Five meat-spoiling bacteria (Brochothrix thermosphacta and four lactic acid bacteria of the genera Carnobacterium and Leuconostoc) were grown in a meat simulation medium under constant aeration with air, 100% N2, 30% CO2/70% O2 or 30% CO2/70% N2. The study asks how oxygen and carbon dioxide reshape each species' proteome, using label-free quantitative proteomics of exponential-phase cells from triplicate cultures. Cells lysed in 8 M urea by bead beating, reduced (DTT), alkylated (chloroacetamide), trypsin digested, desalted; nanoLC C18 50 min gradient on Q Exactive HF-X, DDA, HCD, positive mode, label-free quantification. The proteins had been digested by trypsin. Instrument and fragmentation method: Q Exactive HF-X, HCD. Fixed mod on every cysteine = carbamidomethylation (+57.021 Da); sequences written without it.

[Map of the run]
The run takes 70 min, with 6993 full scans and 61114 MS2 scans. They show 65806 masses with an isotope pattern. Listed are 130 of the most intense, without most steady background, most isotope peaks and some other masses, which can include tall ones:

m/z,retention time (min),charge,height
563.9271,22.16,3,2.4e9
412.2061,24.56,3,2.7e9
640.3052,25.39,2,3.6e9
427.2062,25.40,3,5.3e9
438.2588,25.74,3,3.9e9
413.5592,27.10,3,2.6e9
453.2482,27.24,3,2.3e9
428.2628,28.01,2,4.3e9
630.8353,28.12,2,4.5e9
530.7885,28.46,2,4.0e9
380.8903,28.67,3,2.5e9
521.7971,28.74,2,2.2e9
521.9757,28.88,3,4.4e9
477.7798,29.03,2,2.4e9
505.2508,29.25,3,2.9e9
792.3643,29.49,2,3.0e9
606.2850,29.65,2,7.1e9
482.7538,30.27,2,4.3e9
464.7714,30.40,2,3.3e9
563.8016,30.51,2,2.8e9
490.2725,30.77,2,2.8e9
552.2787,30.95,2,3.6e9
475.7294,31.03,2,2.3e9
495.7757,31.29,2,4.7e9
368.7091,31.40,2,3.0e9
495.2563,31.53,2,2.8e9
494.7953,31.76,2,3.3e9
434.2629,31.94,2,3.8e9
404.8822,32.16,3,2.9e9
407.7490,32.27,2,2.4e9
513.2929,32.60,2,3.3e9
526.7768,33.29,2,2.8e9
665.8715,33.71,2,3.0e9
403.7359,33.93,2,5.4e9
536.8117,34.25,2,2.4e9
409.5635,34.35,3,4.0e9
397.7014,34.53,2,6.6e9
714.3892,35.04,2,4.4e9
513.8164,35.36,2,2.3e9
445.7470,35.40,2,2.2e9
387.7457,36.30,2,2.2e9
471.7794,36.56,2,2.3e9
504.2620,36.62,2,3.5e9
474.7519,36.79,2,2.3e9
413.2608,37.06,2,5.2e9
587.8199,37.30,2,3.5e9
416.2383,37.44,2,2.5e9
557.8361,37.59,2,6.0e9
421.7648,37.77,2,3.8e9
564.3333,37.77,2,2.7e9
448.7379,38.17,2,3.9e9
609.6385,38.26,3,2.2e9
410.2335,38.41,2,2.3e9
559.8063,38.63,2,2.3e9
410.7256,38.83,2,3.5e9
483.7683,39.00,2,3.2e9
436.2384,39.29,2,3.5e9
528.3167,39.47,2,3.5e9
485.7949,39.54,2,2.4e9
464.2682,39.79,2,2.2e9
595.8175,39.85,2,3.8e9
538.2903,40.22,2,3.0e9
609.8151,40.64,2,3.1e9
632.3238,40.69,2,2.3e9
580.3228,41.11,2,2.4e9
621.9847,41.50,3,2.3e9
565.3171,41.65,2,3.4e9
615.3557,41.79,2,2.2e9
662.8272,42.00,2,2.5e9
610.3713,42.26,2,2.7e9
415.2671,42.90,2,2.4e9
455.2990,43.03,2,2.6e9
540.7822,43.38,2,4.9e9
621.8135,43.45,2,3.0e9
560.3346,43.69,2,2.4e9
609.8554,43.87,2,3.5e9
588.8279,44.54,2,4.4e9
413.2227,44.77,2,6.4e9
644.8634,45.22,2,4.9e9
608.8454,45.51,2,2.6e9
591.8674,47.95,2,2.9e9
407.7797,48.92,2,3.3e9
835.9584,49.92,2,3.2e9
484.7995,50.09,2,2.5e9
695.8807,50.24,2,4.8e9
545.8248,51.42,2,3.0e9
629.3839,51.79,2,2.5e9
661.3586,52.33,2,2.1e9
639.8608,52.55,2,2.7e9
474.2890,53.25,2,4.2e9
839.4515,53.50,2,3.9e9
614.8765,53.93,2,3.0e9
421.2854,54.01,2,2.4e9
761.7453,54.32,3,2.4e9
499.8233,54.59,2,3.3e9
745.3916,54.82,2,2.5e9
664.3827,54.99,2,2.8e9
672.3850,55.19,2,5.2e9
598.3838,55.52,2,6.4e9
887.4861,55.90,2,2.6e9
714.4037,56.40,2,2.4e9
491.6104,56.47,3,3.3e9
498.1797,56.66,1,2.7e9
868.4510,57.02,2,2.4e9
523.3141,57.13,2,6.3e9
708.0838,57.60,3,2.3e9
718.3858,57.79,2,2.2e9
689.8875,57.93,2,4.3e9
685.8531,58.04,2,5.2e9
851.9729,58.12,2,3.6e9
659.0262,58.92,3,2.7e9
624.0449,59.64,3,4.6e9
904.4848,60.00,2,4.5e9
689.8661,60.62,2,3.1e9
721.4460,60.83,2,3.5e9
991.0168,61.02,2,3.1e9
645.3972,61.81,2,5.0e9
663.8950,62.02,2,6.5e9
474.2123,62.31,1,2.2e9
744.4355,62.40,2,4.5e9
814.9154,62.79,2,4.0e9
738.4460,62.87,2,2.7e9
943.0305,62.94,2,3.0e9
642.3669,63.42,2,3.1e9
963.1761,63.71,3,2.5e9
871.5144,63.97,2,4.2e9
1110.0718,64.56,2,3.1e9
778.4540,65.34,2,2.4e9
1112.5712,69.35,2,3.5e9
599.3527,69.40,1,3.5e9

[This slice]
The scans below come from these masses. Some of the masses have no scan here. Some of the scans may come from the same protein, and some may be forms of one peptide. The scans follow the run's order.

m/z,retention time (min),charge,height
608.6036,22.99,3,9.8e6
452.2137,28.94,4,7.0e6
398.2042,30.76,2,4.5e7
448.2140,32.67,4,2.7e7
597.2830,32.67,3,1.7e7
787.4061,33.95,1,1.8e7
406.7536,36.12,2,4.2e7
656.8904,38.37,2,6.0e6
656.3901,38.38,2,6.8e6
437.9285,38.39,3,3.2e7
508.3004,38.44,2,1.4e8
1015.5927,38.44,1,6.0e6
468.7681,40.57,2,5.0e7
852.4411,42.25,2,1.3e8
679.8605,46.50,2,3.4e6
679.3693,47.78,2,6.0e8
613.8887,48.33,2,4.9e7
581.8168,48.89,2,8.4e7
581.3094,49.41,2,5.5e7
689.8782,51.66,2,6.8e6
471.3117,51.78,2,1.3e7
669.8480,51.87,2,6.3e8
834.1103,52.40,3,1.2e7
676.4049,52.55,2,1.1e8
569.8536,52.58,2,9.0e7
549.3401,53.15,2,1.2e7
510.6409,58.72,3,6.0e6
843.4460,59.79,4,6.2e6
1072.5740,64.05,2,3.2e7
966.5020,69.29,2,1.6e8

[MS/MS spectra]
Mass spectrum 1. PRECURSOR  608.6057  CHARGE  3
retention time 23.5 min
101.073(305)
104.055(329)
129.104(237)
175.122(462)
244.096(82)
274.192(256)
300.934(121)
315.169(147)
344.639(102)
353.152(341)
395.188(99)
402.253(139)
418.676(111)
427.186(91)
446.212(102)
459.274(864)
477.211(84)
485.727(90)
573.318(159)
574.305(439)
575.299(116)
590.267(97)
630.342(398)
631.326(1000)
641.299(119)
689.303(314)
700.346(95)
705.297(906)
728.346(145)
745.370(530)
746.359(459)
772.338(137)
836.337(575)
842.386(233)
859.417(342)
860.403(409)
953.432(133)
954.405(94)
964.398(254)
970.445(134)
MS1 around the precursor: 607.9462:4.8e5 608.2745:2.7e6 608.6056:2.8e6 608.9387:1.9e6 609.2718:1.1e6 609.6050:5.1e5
Match: none found

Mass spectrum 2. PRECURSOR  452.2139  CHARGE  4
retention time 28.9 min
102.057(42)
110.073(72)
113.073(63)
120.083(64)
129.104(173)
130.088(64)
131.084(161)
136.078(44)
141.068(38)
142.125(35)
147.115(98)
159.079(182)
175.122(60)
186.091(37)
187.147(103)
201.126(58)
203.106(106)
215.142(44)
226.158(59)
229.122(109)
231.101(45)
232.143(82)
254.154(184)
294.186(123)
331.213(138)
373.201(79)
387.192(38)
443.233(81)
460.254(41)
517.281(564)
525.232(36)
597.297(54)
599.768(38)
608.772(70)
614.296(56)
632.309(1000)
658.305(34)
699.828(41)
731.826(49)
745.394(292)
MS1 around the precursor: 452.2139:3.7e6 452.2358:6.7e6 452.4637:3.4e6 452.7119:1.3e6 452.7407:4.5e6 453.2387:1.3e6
Match: LTEM[Oxidation]VHTDHESSEFK (prob. 99%)
From: Lipid II isoglutaminyl synthase (glutamine-hydrolyzing) subunit MurT (murT, A0A5F0MXP9)
Fragment ions:
- 102.057: Imm-E
- 110.073: Imm-H
- 120.083: Imm-F
- 129.104: y(1)-H2O
- 130.088: y(1)-NH3
- 147.115: y(1)
- 187.147: a(2)
- 215.142: b(2)
- 294.186: y(2)
- 597.297: y(5)
- 599.768: y(10)-H2O^2+
- 608.772: y(10)^2+
- 658.305: y(11)^2+
- 699.828: y(12)-CH4SO^2+
- 731.826: y(12)^2+
Looks chimeric with: GTIDGEVGR/2 at m/z 452.24, with b(2) 159.079, y(1) 175.122, y(2) 232.143, y(3) 331.213, b(4) 387.192, y(4) 460.254, y(5) 517.281, y(6) 632.309, y(7) 745.394

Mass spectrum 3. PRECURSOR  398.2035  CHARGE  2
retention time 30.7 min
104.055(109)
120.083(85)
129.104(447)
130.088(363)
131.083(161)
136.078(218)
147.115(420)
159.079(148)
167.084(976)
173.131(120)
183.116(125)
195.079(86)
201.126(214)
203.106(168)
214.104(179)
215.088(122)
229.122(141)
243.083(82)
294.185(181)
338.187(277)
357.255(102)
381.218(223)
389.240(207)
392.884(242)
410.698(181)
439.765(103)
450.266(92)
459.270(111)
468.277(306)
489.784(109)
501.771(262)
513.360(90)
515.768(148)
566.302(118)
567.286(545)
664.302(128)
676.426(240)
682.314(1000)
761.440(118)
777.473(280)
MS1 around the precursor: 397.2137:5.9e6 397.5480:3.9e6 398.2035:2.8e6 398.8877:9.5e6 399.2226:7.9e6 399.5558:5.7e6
Match: IDGESFK (prob. 99%)
From: Lipid II isoglutaminyl synthase (glutamine-hydrolyzing) subunit MurT (murT, A0A5F0MXP9)
Fragment ions:
- 120.083: Imm-F
- 129.104: y(1)-H2O
- 130.088: y(1)-NH3
- 147.115: y(1)
- 201.126: a(2)
- 229.122: b(2)
- 294.185: y(2)
- 381.218: y(3)
- 567.286: y(5)
- 664.302: y(6)-H2O
- 682.314: y(6)
Looks chimeric with: QMGTTYRPLK/3 at m/z 398.89, with y(3) 357.255, y(4) 513.360, y(5) 676.426, y(6) 777.473

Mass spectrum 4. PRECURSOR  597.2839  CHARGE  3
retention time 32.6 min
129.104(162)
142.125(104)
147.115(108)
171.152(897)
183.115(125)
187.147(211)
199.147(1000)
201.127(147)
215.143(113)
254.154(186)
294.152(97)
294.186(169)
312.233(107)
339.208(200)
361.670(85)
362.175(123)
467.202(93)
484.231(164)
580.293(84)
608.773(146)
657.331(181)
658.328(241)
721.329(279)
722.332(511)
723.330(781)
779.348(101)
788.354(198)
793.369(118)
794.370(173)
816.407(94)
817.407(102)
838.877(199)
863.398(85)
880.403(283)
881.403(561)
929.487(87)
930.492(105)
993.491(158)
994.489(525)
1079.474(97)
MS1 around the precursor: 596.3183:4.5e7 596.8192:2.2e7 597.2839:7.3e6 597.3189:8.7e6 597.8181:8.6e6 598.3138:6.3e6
Relative to scan 2, this peptide measures about 16.00 Da lighter. Recurring here: that scan's b(2), y(1), y(2) and y(10)^2+.
Match: LTEMVHTDHESSEFK (prob. 99%)
From: Lipid II isoglutaminyl synthase (glutamine-hydrolyzing) subunit MurT (murT, A0A5F0MXP9)
Fragment ions:
- 129.104: y(1)-H2O
- 147.115: y(1)
- 187.147: a(2)
- 215.143: b(2)
- 294.186: y(2)
- 608.773: y(10)^2+
- 779.348: y(13)-H2O^2+
- 788.354: y(13)^2+
- 838.877: y(14)^2+
- 863.398: y(7)
- 1079.474: y(9)

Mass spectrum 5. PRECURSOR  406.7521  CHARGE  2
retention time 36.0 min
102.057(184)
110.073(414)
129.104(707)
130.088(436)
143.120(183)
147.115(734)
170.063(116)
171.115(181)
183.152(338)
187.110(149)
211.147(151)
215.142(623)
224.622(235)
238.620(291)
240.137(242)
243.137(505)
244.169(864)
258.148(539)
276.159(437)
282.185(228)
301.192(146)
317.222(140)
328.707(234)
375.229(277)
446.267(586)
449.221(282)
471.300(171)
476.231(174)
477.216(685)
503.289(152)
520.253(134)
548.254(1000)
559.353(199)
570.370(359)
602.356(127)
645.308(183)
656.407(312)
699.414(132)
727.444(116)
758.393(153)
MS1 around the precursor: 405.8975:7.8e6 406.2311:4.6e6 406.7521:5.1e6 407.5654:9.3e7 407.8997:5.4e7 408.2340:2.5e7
Match: LEVAGVPK (prob. 99%)
From: Lipid II isoglutaminyl synthase (glutamine-hydrolyzing) subunit MurT (murT, A0A5F0MXP9)
Fragment ions:
- 102.057: Imm-E
- 129.104: y(1)-H2O
- 130.088: y(1)-NH3
- 147.115: y(1)
- 215.142: a(2)
- 243.137: b(2)
- 244.169: y(2)
- 471.300: y(5)
- 570.370: y(6)
- 699.414: y(7)

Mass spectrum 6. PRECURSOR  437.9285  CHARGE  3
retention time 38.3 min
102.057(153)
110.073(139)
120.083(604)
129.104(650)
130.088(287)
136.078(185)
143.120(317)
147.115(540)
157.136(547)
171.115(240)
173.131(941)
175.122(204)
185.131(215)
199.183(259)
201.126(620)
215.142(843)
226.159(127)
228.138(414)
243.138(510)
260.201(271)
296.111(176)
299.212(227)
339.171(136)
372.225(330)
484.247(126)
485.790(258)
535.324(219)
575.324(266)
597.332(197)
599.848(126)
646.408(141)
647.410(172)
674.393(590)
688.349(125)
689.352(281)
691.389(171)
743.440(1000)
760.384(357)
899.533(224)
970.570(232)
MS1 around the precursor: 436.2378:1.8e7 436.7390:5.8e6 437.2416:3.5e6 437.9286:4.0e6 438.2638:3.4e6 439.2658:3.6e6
Relative to scan 5, the neutral mass is about 499.27 Da heavier. The peaks in common include scan 5's b(2) and y(1). Moved by the same mass: that scan's y(2) to 743.440 (y(6) here), y(5) to 970.570 (y(9) here).
Match: LEVAGVPKEELK (prob. 99%)
From: Lipid II isoglutaminyl synthase (glutamine-hydrolyzing) subunit MurT (murT, A0A5F0MXP9)
Fragment ions:
- 102.057: Imm-E
- 129.104: y(1)-H2O
- 130.088: y(1)-NH3
- 147.115: y(1)
- 215.142: a(2)
- 228.138: int VAG
- 243.138: b(2)
- 260.201: y(2)
- 372.225: y(6)^2+
- 484.247: int PKEE
- 485.790: y(9)^2+
- 535.324: y(10)^2+
- 597.332: int PKEEL
- 599.848: y(11)^2+
- 743.440: y(6)
- 899.533: y(8)
- 970.570: y(9)

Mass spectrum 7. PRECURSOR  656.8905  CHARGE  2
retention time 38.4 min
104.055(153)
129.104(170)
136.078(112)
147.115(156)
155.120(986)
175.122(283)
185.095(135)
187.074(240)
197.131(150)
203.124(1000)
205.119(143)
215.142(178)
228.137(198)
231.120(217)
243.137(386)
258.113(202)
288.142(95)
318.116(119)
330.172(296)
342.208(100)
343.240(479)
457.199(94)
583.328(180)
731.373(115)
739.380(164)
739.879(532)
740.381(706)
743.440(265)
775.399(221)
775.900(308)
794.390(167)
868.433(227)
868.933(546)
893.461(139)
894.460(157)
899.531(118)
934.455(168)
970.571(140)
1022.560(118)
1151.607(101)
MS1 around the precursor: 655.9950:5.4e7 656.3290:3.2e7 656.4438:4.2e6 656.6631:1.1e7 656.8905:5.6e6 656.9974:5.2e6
Match: LEVAGVPKEELK isolated at M+1 (prob. 85%)
From: Lipid II isoglutaminyl synthase (glutamine-hydrolyzing) subunit MurT (murT, A0A5F0MXP9)
Fragment ions:
- 129.104: y(1)-H2O
- 147.115: y(1)
- 215.142: a(2)
- 243.137: b(2)
- 342.208: b(3)
- 743.440: y(6)
- 899.531: y(8)
- 970.571: y(9)

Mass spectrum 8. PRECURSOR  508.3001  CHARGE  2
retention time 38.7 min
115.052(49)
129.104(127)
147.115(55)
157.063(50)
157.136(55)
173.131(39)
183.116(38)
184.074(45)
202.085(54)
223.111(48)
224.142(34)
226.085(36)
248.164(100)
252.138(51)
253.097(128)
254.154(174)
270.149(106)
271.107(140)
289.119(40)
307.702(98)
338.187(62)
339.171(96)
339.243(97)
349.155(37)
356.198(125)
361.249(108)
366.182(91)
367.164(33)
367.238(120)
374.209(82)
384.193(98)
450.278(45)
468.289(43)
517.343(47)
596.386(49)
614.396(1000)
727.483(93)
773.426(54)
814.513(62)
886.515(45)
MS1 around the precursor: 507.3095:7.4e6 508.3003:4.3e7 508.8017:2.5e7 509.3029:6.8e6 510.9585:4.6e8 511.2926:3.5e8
Match: GGSSLPGVITK (prob. 99%)
From: Lipid II isoglutaminyl synthase (glutamine-hydrolyzing) subunit MurT (murT, A0A5F0MXP9)
Fragment ions:
- 115.052: b(2)
- 129.104: y(1)-H2O
- 147.115: y(1)
- 184.074: b(3)-H2O
- 202.085: b(3)
- 248.164: y(2)
- 254.154: int PGV
- 271.107: b(4)-H2O
- 289.119: b(4)
- 307.702: y(6)^2+
- 361.249: y(3)
- 367.238: int LPGV
- 384.193: b(5)-H2O
- 468.289: int PGVIT
- 517.343: y(5)
- 596.386: y(6)-H2O
- 614.396: y(6)
- 727.483: y(7)
- 814.513: y(8)

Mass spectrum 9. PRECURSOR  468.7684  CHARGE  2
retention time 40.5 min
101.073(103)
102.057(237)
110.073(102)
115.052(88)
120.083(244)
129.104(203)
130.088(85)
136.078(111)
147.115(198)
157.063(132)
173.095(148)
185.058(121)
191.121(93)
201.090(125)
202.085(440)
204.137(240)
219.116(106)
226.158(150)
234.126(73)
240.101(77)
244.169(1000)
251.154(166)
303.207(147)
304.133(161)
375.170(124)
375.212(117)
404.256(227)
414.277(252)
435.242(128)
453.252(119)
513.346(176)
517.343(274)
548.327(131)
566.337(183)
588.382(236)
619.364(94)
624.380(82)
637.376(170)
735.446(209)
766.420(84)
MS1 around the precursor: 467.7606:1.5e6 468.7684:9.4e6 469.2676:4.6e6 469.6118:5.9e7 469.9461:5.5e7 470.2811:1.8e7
Match: SNFAITVGK (prob. 99%)
From: Lipid II isoglutaminyl synthase (glutamine-hydrolyzing) subunit MurT (murT, A0A5F0MXP9)
Fragment ions:
- 120.083: Imm-F
- 129.104: y(1)-H2O
- 130.088: y(1)-NH3
- 147.115: y(1)
- 185.058: b(2)-NH3
- 202.085: b(2)
- 204.137: y(2)
- 303.207: y(3)
- 404.256: y(4)
- 517.343: y(5)
- 588.382: y(6)
- 735.446: y(7)
Looks chimeric with: IHTTLAEQVGIPK/3 at m/z 469.61, with y(2) 244.169, b(2) 251.154, y(4) 414.277, b(4) 453.252, y(5) 513.346, b(5) 566.337, b(6) 637.376, b(7) 766.420

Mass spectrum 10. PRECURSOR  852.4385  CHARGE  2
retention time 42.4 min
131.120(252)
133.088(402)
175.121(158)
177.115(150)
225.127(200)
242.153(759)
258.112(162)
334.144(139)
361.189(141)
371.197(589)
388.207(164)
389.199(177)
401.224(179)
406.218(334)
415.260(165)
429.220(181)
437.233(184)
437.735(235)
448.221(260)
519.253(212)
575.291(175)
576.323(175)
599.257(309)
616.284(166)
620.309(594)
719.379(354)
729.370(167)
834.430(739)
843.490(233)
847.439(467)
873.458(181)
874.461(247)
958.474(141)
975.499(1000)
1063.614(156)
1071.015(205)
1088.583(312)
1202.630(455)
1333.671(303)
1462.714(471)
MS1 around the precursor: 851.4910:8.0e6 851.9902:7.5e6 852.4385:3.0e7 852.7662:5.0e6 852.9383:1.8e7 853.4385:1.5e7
Match: IQEMNIQQVTASGER (prob. 99%)
From: Lipid II isoglutaminyl synthase (glutamine-hydrolyzing) subunit MurT (murT, A0A5F0MXP9)
Fragment ions:
- 175.121: y(1)
- 225.127: b(2)-NH3
- 242.153: b(2)
- 258.112: int QE
- 361.189: y(3)
- 371.197: b(3)
- 448.221: y(4)
- 599.257: b(5)-NH3
- 616.284: b(5)
- 620.309: y(6)
- 719.379: y(7)
- 729.370: b(6)
- 847.439: y(8)
- 958.474: y(9)-NH3
- 975.499: y(9)
- 1088.583: y(10)
- 1202.630: y(11)
- 1333.671: y(12)
- 1462.714: y(13)

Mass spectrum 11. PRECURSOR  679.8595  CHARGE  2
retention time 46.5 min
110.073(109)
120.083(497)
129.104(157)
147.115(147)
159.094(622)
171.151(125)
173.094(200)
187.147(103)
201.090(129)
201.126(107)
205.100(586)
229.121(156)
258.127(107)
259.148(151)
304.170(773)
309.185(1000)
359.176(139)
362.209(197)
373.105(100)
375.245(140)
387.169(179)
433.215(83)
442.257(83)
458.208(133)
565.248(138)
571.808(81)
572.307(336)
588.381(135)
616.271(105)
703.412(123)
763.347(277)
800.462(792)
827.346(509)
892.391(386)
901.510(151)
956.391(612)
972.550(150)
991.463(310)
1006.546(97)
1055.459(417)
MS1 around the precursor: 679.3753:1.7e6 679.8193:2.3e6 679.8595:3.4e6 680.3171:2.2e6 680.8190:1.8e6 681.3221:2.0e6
Match: AEWATPN[Deamidated]LISQK (prob. 99%)
From: D-alanyl carrier protein (dltC, A0AAW8RFU2)
Fragment ions:
- 129.104: y(1)-H2O
- 147.115: y(1)
- 159.094: Imm-W
- 173.094: a(2)
- 201.090: b(2)
- 359.176: a(3)
- 362.209: y(3)
- 387.169: b(3)
- 442.257: y(8)-H2O^2+
- 458.208: b(4)
- 588.381: y(5)
- 703.412: y(6)
- 800.462: y(7)
- 901.510: y(8)
- 972.550: y(9)

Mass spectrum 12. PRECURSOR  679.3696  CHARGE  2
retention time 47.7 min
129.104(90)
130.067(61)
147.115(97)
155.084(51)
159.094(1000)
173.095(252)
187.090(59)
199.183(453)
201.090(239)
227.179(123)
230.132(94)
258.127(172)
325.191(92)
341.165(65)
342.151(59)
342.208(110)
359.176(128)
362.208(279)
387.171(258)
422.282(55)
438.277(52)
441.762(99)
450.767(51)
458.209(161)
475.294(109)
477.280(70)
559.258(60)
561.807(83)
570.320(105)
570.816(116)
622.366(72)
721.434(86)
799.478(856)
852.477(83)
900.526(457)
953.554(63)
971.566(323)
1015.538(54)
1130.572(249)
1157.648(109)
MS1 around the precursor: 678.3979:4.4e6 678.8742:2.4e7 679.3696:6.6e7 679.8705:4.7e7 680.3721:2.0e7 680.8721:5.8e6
Relative to scan 11, this peptide measures about 0.98 Da lighter. Recurring here: scan 11's b(2), b(3), b(4), y(1) and y(3). Shifted by that mass: that scan's y(7) to 799.478, y(8) to 900.526, y(9) to 971.566.
Match: AEWATPNLISQK (prob. 99%)
From: D-alanyl carrier protein (dltC, A0AAW8RFU2)
Fragment ions:
- 129.104: y(1)-H2O
- 147.115: y(1)
- 159.094: Imm-W
- 173.095: a(2)
- 201.090: b(2)
- 230.132: int WA-CO
- 258.127: int WA
- 325.191: int PNL
- 359.176: a(3)
- 362.208: y(3)
- 387.171: b(3)
- 438.277: int PNLI
- 441.762: y(8)-H2O^2+
- 450.767: y(8)^2+
- 458.209: b(4)
- 475.294: y(4)
- 477.280: y(9)-H2O^2+
- 559.258: b(5)
- 570.320: y(10)-H2O^2+
- 570.816: y(10)-NH3^2+
- 799.478: y(7)
- 900.526: y(8)
- 953.554: y(9)-H2O
- 971.566: y(9)
- 1157.648: y(10)
Looks chimeric with: IIDYMVAEFKK/2 at m/z 678.87, with b(2) 227.179, b(3) 342.208, y(3) 422.282, y(5) 622.366, y(6) 721.434, y(7) 852.477, y(8) 1015.538, y(9) 1130.572

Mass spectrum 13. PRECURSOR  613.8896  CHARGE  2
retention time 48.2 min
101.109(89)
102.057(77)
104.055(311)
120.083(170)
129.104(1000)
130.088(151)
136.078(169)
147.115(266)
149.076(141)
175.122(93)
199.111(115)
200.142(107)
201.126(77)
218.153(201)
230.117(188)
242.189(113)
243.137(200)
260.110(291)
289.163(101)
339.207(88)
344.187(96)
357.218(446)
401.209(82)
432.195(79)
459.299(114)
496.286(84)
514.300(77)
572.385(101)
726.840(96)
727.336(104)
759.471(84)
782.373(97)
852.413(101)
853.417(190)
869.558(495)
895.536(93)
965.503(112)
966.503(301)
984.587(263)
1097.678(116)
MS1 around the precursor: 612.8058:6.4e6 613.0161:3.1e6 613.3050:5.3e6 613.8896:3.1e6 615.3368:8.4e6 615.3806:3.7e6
Match: KLDPTVLGALAK isolated at M+1 (prob. 99%)
From: Lipid II isoglutaminyl synthase (glutamine-hydrolyzing) subunit MurT (murT, A0A5F0MXP9)
Fragment ions:
- 101.109: a(1)
- 129.104: y(1)-H2O
- 130.088: y(1)-NH3
- 147.115: y(1)
- 200.142: y(2)-H2O
- 201.126: y(2)-NH3
- 218.153: y(2)
- 242.189: b(2)
- 339.207: b(3)-H2O
- 357.218: b(3)
- 459.299: y(5)
- 572.385: y(6)
- 869.558: y(9)
- 895.536: b(9)
- 984.587: y(10)
- 1097.678: y(11)

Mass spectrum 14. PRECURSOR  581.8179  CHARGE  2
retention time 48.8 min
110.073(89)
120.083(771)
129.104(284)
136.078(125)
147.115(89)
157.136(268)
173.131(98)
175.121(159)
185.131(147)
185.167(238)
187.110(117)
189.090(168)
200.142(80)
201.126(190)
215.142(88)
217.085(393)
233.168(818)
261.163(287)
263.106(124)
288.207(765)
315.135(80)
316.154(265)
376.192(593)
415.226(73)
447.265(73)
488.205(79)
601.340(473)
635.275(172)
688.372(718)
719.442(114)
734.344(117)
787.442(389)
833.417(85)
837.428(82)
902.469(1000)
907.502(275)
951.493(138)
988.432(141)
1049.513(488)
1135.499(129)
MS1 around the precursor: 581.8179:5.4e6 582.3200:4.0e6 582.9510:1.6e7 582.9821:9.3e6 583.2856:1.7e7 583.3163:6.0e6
Match: IFDVSPTDIR (prob. 99%)
From: Lipid II isoglutaminyl synthase (glutamine-hydrolyzing) subunit MurT (murT, A0A5F0MXP9)
Fragment ions:
- 120.083: Imm-F
- 175.121: y(1)
- 187.110: int VS
- 189.090: int TD-CO
- 217.085: int TD
- 233.168: a(2)
- 261.163: b(2)
- 263.106: int FD
- 288.207: y(2)
- 376.192: b(3)
- 601.340: y(5)
- 688.372: y(6)
- 787.442: y(7)
- 902.469: y(8)

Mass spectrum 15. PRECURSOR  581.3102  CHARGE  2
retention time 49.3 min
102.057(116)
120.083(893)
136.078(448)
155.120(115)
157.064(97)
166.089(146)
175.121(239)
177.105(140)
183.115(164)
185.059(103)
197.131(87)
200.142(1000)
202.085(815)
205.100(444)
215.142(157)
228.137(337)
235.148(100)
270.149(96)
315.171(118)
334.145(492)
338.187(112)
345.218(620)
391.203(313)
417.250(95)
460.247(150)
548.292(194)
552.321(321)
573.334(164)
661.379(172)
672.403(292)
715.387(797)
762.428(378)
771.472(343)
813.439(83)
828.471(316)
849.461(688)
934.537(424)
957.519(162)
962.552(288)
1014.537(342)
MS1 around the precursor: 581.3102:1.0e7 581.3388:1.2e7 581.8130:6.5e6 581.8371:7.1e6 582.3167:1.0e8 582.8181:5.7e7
Match: FGEIYTIYR (prob. 99%)
From: Lipid II isoglutaminyl synthase (glutamine-hydrolyzing) subunit MurT (murT, A0A5F0MXP9)
Fragment ions:
- 102.057: Imm-E
- 120.083: Imm-F
- 136.078: Imm-Y
- 175.121: y(1)
- 177.105: a(2)
- 205.100: b(2)
- 334.145: b(3)
- 338.187: y(2)
- 552.321: y(4)
- 715.387: y(5)
- 828.471: y(6)
- 957.519: y(7)
- 1014.537: y(8)
Looks chimeric with: NLYVVIDPTK/2 at m/z 581.34, with b(2) 228.137, y(3) 345.218, b(3) 391.203, y(4) 460.247, y(5) 573.334, y(6) 672.403, y(7) 771.472, y(8) 934.537

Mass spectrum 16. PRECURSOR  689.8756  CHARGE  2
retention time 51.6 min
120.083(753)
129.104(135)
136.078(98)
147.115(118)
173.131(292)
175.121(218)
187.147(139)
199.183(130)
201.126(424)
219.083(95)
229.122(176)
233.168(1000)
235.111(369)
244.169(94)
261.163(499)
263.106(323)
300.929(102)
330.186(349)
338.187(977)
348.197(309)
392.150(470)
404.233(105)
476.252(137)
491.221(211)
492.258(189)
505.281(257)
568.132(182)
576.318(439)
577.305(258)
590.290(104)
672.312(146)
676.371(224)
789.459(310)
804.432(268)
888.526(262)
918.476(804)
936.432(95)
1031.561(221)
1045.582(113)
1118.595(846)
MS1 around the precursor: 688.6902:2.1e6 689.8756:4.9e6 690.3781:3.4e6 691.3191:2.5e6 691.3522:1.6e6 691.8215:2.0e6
Match: DFEVVIVTGTNGK (prob. 99%)
From: Lipid II isoglutaminyl synthase (glutamine-hydrolyzing) subunit MurT (murT, A0A5F0MXP9)
Fragment ions:
- 120.083: Imm-F
- 129.104: y(1)-H2O
- 147.115: y(1)
- 235.111: a(2)
- 263.106: b(2)
- 392.150: b(3)
- 476.252: y(5)
- 491.221: b(4)
- 577.305: y(6)
- 590.290: b(5)
- 676.371: y(7)
- 789.459: y(8)
- 888.526: y(9)

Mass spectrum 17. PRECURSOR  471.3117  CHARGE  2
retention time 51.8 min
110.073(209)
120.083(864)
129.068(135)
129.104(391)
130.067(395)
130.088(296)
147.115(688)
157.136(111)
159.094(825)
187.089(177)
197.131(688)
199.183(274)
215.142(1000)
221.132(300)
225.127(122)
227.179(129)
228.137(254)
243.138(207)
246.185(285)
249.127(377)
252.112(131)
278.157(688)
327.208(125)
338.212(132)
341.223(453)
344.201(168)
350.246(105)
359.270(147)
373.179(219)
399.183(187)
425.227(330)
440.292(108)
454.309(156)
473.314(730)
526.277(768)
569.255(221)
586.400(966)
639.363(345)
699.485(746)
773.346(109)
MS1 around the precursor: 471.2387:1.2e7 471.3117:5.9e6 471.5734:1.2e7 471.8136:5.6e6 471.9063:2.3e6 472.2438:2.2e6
Match: EIIINLVK (prob. 99%)
From: Lipid II isoglutaminyl synthase (glutamine-hydrolyzing) subunit MurT (murT, A0A5F0MXP9)
Fragment ions:
- 129.104: y(1)-H2O
- 130.088: y(1)-NH3
- 147.115: y(1)
- 215.142: a(2)
- 225.127: b(2)-H2O
- 243.138: b(2)
- 246.185: y(2)
- 327.208: int NLV
- 338.212: b(3)-H2O
- 341.223: int IIN
- 350.246: y(6)^2+
- 359.270: y(3)
- 440.292: int INLV
- 454.309: int IIIN
- 473.314: y(4)
- 586.400: y(5)
- 699.485: y(6)
Looks chimeric with: FNHSTWLTFMK/3 at m/z 471.24, with y(2) 278.157, b(3) 399.183, y(3) 425.227, y(4) 526.277, y(5) 639.363, b(6) 773.346

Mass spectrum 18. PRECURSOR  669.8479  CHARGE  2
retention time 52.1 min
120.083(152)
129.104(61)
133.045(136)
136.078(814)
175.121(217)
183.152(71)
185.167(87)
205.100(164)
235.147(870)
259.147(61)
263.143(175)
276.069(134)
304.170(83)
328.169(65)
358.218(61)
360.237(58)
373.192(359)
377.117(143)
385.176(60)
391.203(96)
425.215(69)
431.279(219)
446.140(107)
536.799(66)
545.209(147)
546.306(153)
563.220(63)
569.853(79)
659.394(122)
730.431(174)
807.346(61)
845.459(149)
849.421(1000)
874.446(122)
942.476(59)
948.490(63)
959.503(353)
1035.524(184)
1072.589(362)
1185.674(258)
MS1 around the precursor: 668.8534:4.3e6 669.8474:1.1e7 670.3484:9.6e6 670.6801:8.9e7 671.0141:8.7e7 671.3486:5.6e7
Match: FGVSVPVSEFDR (prob. 90%)
From: D-alanyl carrier protein (dltC, A0AAW8RFU2)
Fragment ions:
- 120.083: Imm-F
- 175.121: y(1)
- 205.100: b(2)
- 304.170: b(3)
- 373.192: b(4)-H2O
- 391.203: b(4)
- 425.215: y(7)^2+
- 849.421: y(7)
- 948.490: y(8)
- 1035.524: y(9)
Looks chimeric with: YVCDTSVILNDALDAGKR/3 at m/z 670.68, with b(2) 263.143, y(4) 431.279, y(5) 546.306, y(6) 659.394, y(7) 730.431, y(8) 845.459, y(9) 959.503, y(10) 1072.589, y(11) 1185.674

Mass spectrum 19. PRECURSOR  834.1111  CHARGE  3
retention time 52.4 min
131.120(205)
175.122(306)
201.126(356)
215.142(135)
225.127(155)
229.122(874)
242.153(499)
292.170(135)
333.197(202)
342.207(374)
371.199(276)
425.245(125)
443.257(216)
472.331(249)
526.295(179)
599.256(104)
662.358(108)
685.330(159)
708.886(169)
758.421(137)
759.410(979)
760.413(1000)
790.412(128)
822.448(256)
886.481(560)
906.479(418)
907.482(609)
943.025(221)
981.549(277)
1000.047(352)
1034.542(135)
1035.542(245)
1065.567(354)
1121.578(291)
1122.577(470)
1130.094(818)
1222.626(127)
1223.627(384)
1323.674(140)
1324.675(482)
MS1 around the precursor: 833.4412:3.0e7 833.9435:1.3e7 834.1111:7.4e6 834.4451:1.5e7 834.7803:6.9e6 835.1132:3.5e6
Relative to scan 10, this peptide measures about 796.45 Da heavier. Shared peaks include scan 10's b(2), b(3) and y(1).
Match: IQEMNIQQVTASGERVEDIAIR (prob. 90%)
From: Lipid II isoglutaminyl synthase (glutamine-hydrolyzing) subunit MurT (murT, A0A5F0MXP9)
Fragment ions:
- 175.122: y(1)
- 225.127: b(2)-NH3
- 242.153: b(2)
- 371.199: b(3)
- 472.331: y(4)
- 599.256: b(5)-NH3
- 708.886: y(13)^2+
- 758.421: y(14)^2+
- 822.448: y(15)^2+
- 886.481: y(16)^2+
- 943.025: y(17)^2+
- 1000.047: y(18)^2+
- 1065.567: y(19)^2+
- 1121.578: y(20)-NH3^2+
- 1130.094: y(20)^2+
Looks chimeric with: DLITTSQFPGTTLDR/2 at m/z 832.94, with b(2) 229.122, b(3) 342.207, b(4) 443.257, y(6) 662.358, y(7) 759.410, y(8) 906.479, y(9) 1034.542, y(11) 1222.626, y(12) 1323.674

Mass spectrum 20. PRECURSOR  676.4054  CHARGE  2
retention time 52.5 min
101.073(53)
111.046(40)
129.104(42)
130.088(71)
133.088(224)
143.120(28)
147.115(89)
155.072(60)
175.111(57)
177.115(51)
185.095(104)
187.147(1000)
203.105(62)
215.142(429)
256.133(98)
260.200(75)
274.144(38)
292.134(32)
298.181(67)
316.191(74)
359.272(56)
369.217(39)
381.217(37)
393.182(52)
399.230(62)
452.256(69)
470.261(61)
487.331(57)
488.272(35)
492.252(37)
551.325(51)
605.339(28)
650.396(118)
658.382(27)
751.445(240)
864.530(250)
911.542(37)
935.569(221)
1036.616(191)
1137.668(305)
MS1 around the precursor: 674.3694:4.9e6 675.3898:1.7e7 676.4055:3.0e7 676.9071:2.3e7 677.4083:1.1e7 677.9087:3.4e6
Match: TLTTALTYQVLK (prob. 99%)
From: Lipid II isoglutaminyl synthase (glutamine-hydrolyzing) subunit MurT (murT, A0A5F0MXP9)
Fragment ions:
- 101.073: Imm-Q
- 129.104: y(1)-H2O
- 130.088: y(1)-NH3
- 147.115: y(1)
- 175.111: int TT-CO
- 185.095: int TT-H2O
- 187.147: a(2)
- 203.105: int TT
- 215.142: b(2)
- 256.133: int TTA-H2O
- 260.200: y(2)
- 274.144: int TTA
- 292.134: int YQ
- 298.181: b(3)-H2O
- 316.191: b(3)
- 359.272: y(3)
- 393.182: int TYQ
- 399.230: b(4)-H2O
- 487.331: y(4)
- 492.252: int TYQV
- 650.396: y(5)
- 751.445: y(6)
- 864.530: y(7)
- 935.569: y(8)
- 1036.616: y(9)
- 1137.668: y(10)

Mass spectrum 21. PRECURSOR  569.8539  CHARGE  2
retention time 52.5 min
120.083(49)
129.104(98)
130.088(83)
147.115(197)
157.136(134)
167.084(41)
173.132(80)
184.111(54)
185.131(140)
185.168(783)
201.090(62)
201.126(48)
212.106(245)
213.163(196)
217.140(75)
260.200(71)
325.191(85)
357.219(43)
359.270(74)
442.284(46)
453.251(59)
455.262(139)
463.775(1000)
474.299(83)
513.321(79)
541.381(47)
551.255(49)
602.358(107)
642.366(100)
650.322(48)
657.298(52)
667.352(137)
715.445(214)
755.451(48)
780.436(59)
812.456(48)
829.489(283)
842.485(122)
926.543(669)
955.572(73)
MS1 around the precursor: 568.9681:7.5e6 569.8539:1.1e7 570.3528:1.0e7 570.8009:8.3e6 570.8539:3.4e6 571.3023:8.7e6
Match: VIPNLQDVIK (prob. 99%)
From: Lipid II isoglutaminyl synthase (glutamine-hydrolyzing) subunit MurT (murT, A0A5F0MXP9)
Fragment ions:
- 129.104: y(1)-H2O
- 130.088: y(1)-NH3
- 147.115: y(1)
- 184.111: int PN-CO
- 185.168: a(2)
- 212.106: int PN
- 213.163: b(2)
- 260.200: y(2)
- 325.191: int IPN
- 359.270: y(3)
- 453.251: int PNLQ
- 455.262: y(8)-NH3^2+
- 463.775: y(8)^2+
- 474.299: y(4)
- 602.358: y(5)
- 667.352: int PNLQDV
- 715.445: y(6)
- 780.436: b(7)
- 812.456: y(7)-NH3
- 829.489: y(7)
- 926.543: y(8)
Looks chimeric with: AILSLEAPIGR/2 at m/z 570.35, with b(2) 185.131, y(4) 442.284, y(5) 513.321, y(6) 642.366, y(7) 755.451, y(8) 842.485, y(9) 955.572

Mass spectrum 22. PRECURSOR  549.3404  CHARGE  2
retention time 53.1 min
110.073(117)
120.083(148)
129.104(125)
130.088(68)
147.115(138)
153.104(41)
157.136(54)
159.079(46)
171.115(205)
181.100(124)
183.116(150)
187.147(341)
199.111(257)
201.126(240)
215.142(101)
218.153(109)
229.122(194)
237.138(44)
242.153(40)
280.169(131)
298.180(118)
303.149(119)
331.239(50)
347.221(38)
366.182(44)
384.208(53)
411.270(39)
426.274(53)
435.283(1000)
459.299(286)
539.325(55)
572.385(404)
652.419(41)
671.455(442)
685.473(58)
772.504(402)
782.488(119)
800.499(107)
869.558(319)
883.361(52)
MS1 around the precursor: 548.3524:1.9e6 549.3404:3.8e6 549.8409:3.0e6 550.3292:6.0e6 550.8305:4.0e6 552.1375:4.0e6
Match: LDPTVLGALAK (prob. 99%)
From: Lipid II isoglutaminyl synthase (glutamine-hydrolyzing) subunit MurT (murT, A0A5F0MXP9)
Fragment ions:
- 129.104: y(1)-H2O
- 130.088: y(1)-NH3
- 147.115: y(1)
- 171.115: int LG
- 181.100: int PT-H2O
- 199.111: int PT
- 201.126: a(2)
- 218.153: y(2)
- 229.122: b(2)
- 242.153: int LGA
- 298.180: a(3)
- 331.239: y(3)
- 426.274: y(9)-H2O^2+
- 435.283: y(9)^2+
- 459.299: y(5)
- 539.325: int PTVLGA
- 572.385: y(6)
- 671.455: y(7)
- 772.504: y(8)
- 869.558: y(9)

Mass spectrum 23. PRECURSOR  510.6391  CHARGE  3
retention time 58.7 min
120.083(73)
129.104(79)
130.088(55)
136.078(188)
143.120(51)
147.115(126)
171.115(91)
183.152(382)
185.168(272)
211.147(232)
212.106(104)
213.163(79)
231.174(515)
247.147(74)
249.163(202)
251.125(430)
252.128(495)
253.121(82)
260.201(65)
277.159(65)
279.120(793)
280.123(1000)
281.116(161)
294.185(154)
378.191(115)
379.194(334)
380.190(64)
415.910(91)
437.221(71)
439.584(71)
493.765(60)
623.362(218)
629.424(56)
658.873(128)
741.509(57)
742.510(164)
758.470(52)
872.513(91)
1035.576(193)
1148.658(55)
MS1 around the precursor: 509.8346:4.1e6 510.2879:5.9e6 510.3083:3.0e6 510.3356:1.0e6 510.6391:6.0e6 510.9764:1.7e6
Match: VIPNLQDVIKDFK isolated at M+1 (prob. 35%)
From: Lipid II isoglutaminyl synthase (glutamine-hydrolyzing) subunit MurT (murT, A0A5F0MXP9), if the peptide is right
Fragment ions:
- 120.083: Imm-F
- 130.088: y(1)-NH3
- 147.115: y(1)
- 185.168: a(2)
- 213.163: b(2)
- 277.159: y(2)-NH3
- 294.185: y(2)
- 658.873: y(11)^2+

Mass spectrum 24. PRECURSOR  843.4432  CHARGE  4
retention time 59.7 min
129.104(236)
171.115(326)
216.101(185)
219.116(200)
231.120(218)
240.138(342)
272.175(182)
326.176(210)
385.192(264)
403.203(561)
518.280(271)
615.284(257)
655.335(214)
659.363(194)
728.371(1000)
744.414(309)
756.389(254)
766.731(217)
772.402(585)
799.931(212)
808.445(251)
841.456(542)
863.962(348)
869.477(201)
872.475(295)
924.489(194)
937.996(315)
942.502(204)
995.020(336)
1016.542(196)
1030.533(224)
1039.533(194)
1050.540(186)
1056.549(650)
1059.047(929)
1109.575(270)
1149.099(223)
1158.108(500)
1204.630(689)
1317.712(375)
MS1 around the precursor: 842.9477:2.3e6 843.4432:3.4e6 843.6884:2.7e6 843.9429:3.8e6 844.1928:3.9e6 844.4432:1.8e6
Match: [Gln->pyro-Glu]-QKYPDIITNPTGANMQQGIISTFLTHHSFK (prob. 99%)
From: Lipid II isoglutaminyl synthase (glutamine-hydrolyzing) subunit MurT (murT, A0A5F0MXP9)
Fragment ions:
- 129.104: y(1)-H2O
- 171.115: int GI
- 216.101: int TN
- 219.116: y(5)^3+
- 240.138: b(2)
- 326.176: int PDI
- 385.192: b(3)-H2O
- 403.203: b(3)
- 518.280: y(4)
- 615.284: b(5)
- 655.335: y(5)
- 659.363: y(11)^2+
- 728.371: b(6)
- 744.414: y(13)^2+
- 756.389: y(6)
- 772.402: y(21)^3+
- 799.931: y(14)-NH3^2+
- 808.445: y(14)^2+
- 841.456: b(7)
- 863.962: y(15)-NH3^2+
- 869.477: y(7)
- 872.475: y(15)^2+
- 924.489: b(8)-H2O
- 937.996: y(16)^2+
- 942.502: b(8)
- 995.020: y(17)^2+
- 1016.542: y(8)
- 1030.533: y(18)^2+
- 1039.533: b(9)-NH3
- 1050.540: y(19)-NH3^2+
- 1056.549: b(9)
- 1059.047: y(19)^2+
- 1109.575: y(20)^2+
- 1149.099: y(21)-H2O^2+
- 1158.108: y(21)^2+
- 1204.630: y(10)
- 1317.712: y(11)

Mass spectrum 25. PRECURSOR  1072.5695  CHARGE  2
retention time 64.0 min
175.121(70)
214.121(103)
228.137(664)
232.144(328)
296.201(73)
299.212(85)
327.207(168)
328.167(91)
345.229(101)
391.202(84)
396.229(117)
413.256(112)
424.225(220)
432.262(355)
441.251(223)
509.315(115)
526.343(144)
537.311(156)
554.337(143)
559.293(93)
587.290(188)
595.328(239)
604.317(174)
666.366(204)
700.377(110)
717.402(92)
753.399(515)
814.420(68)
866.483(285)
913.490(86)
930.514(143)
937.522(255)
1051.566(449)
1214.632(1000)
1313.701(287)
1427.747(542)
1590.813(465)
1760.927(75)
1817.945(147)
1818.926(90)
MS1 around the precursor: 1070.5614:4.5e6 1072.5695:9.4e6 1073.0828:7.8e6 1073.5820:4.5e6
Match: INVGGLYNVYNALSAYSIGR (prob. 90%)
From: Lipid II isoglutaminyl synthase (glutamine-hydrolyzing) subunit MurT (murT, A0A5F0MXP9)
Fragment ions:
- 175.121: y(1)
- 214.121: int NV
- 228.137: b(2)
- 232.144: y(2)
- 299.212: a(3)
- 327.207: b(3)
- 328.167: int NVGG
- 345.229: y(3)
- 391.202: int LYN
- 413.256: a(5)
- 424.225: b(5)-NH3
- 432.262: y(4)
- 441.251: b(5)
- 526.343: a(6)
- 537.311: b(6)-NH3
- 554.337: b(6)
- 595.328: y(5)
- 666.366: y(6)
- 700.377: b(7)-NH3
- 717.402: b(7)
- 753.399: y(7)
- 814.420: b(8)-NH3
- 866.483: y(8)
- 913.490: b(9)-NH3
- 930.514: b(9)
- 937.522: y(9)
- 1051.566: y(10)
- 1214.632: y(11)
- 1313.701: y(12)
- 1427.747: y(13)
- 1590.813: y(14)
- 1760.927: y(16)
- 1817.945: y(17)

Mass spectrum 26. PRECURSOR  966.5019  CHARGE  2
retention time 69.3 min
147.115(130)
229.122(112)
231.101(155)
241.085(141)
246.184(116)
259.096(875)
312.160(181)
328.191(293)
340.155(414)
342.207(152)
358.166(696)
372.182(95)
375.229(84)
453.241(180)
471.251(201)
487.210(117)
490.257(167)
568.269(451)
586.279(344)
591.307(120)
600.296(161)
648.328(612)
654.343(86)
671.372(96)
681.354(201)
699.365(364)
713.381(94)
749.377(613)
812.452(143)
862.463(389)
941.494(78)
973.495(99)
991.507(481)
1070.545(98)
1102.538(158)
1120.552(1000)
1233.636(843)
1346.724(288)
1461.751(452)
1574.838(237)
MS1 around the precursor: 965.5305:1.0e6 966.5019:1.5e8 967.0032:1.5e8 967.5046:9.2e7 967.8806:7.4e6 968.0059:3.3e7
Match: EEVLDLLEELTGTDEVK (prob. 99%)
From: D-alanyl carrier protein (dltC, A0AAW8RFU2)
Fragment ions:
- 147.115: y(1)
- 229.122: int EV
- 231.101: a(2)
- 241.085: b(2)-H2O
- 246.184: y(2)
- 259.096: b(2)
- 328.191: int VLD
- 340.155: b(3)-H2O
- 342.207: int EVL
- 358.166: b(3)
- 372.182: int LEE
- 375.229: y(3)
- 453.241: b(4)-H2O
- 471.251: b(4)
- 490.257: y(4)
- 568.269: b(5)-H2O
- 586.279: b(5)
- 591.307: y(5)
- 648.328: y(6)
- 671.372: a(6)
- 681.354: b(6)-H2O
- 699.365: b(6)
- 749.377: y(7)
- 812.452: b(7)
- 862.463: y(8)
- 941.494: b(8)
- 973.495: y(9)-H2O
- 991.507: y(9)
- 1070.545: b(9)
- 1102.538: y(10)-H2O
- 1120.552: y(10)
- 1233.636: y(11)
- 1346.724: y(12)
- 1461.751: y(13)
- 1574.838: y(14)

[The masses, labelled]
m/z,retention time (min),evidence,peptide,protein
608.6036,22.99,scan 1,unlabelled,-
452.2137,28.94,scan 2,LTEM[Oxidation]VHTDHESSEFK,murT
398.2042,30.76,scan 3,IDGESFK,murT
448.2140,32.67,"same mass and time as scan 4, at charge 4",LTEMVHTDHESSEFK,murT
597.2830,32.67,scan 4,LTEMVHTDHESSEFK,murT
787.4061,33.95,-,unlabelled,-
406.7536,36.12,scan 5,LEVAGVPK,murT
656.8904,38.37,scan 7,LEVAGVPKEELK isolated at M+1,murT
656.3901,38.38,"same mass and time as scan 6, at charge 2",LEVAGVPKEELK,murT
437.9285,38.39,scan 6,LEVAGVPKEELK,murT
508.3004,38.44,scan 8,GGSSLPGVITK,murT
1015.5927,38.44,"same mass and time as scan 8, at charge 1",GGSSLPGVITK,murT
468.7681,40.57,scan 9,SNFAITVGK,murT
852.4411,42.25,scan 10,IQEMNIQQVTASGER,murT
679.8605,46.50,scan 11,AEWATPN[Deamidated]LISQK,dltC
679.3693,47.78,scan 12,AEWATPNLISQK,dltC
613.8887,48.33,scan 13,KLDPTVLGALAK isolated at M+1,murT
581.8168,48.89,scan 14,IFDVSPTDIR,murT
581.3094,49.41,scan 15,FGEIYTIYR,murT
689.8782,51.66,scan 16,DFEVVIVTGTNGK,murT
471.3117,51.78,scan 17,EIIINLVK,murT
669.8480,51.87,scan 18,FGVSVPVSEFDR,dltC
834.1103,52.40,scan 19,IQEMNIQQVTASGERVEDIAIR,murT
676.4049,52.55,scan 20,TLTTALTYQVLK,murT
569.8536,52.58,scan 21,VIPNLQDVIK,murT
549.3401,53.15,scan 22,LDPTVLGALAK,murT
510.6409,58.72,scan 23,VIPNLQDVIKDFK isolated at M+1 (only a guess),"murT, if the peptide is right"
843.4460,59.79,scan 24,[Gln->pyro-Glu]-QKYPDIITNPTGANMQQGIISTFLTHHSFK,murT
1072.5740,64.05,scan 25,INVGGLYNVYNALSAYSIGR,murT
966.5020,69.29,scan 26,EEVLDLLEELTGTDEVK,dltC

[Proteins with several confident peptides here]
- Scans 2, 3, 4, 5, 6, 7, 8, 9, 10, 13, 14, 15, 16, 17, 19, 20, 21, 22, 24 and 25: 18 peptides of Lipid II isoglutaminyl synthase (glutamine-hydrolyzing) subunit MurT (murT, A0A5F0MXP9). These scans cover residues 5-13, 25-102, 144-152, 244-295, 317-324 and 370-413 of its 449 residues. Scan 23 may belong here too.
- Scans 11, 12, 18 and 26: 3 peptides of D-alanyl carrier protein (dltC, A0AAW8RFU2). These scans cover residues 5-21 and 50-73 of its 78 residues.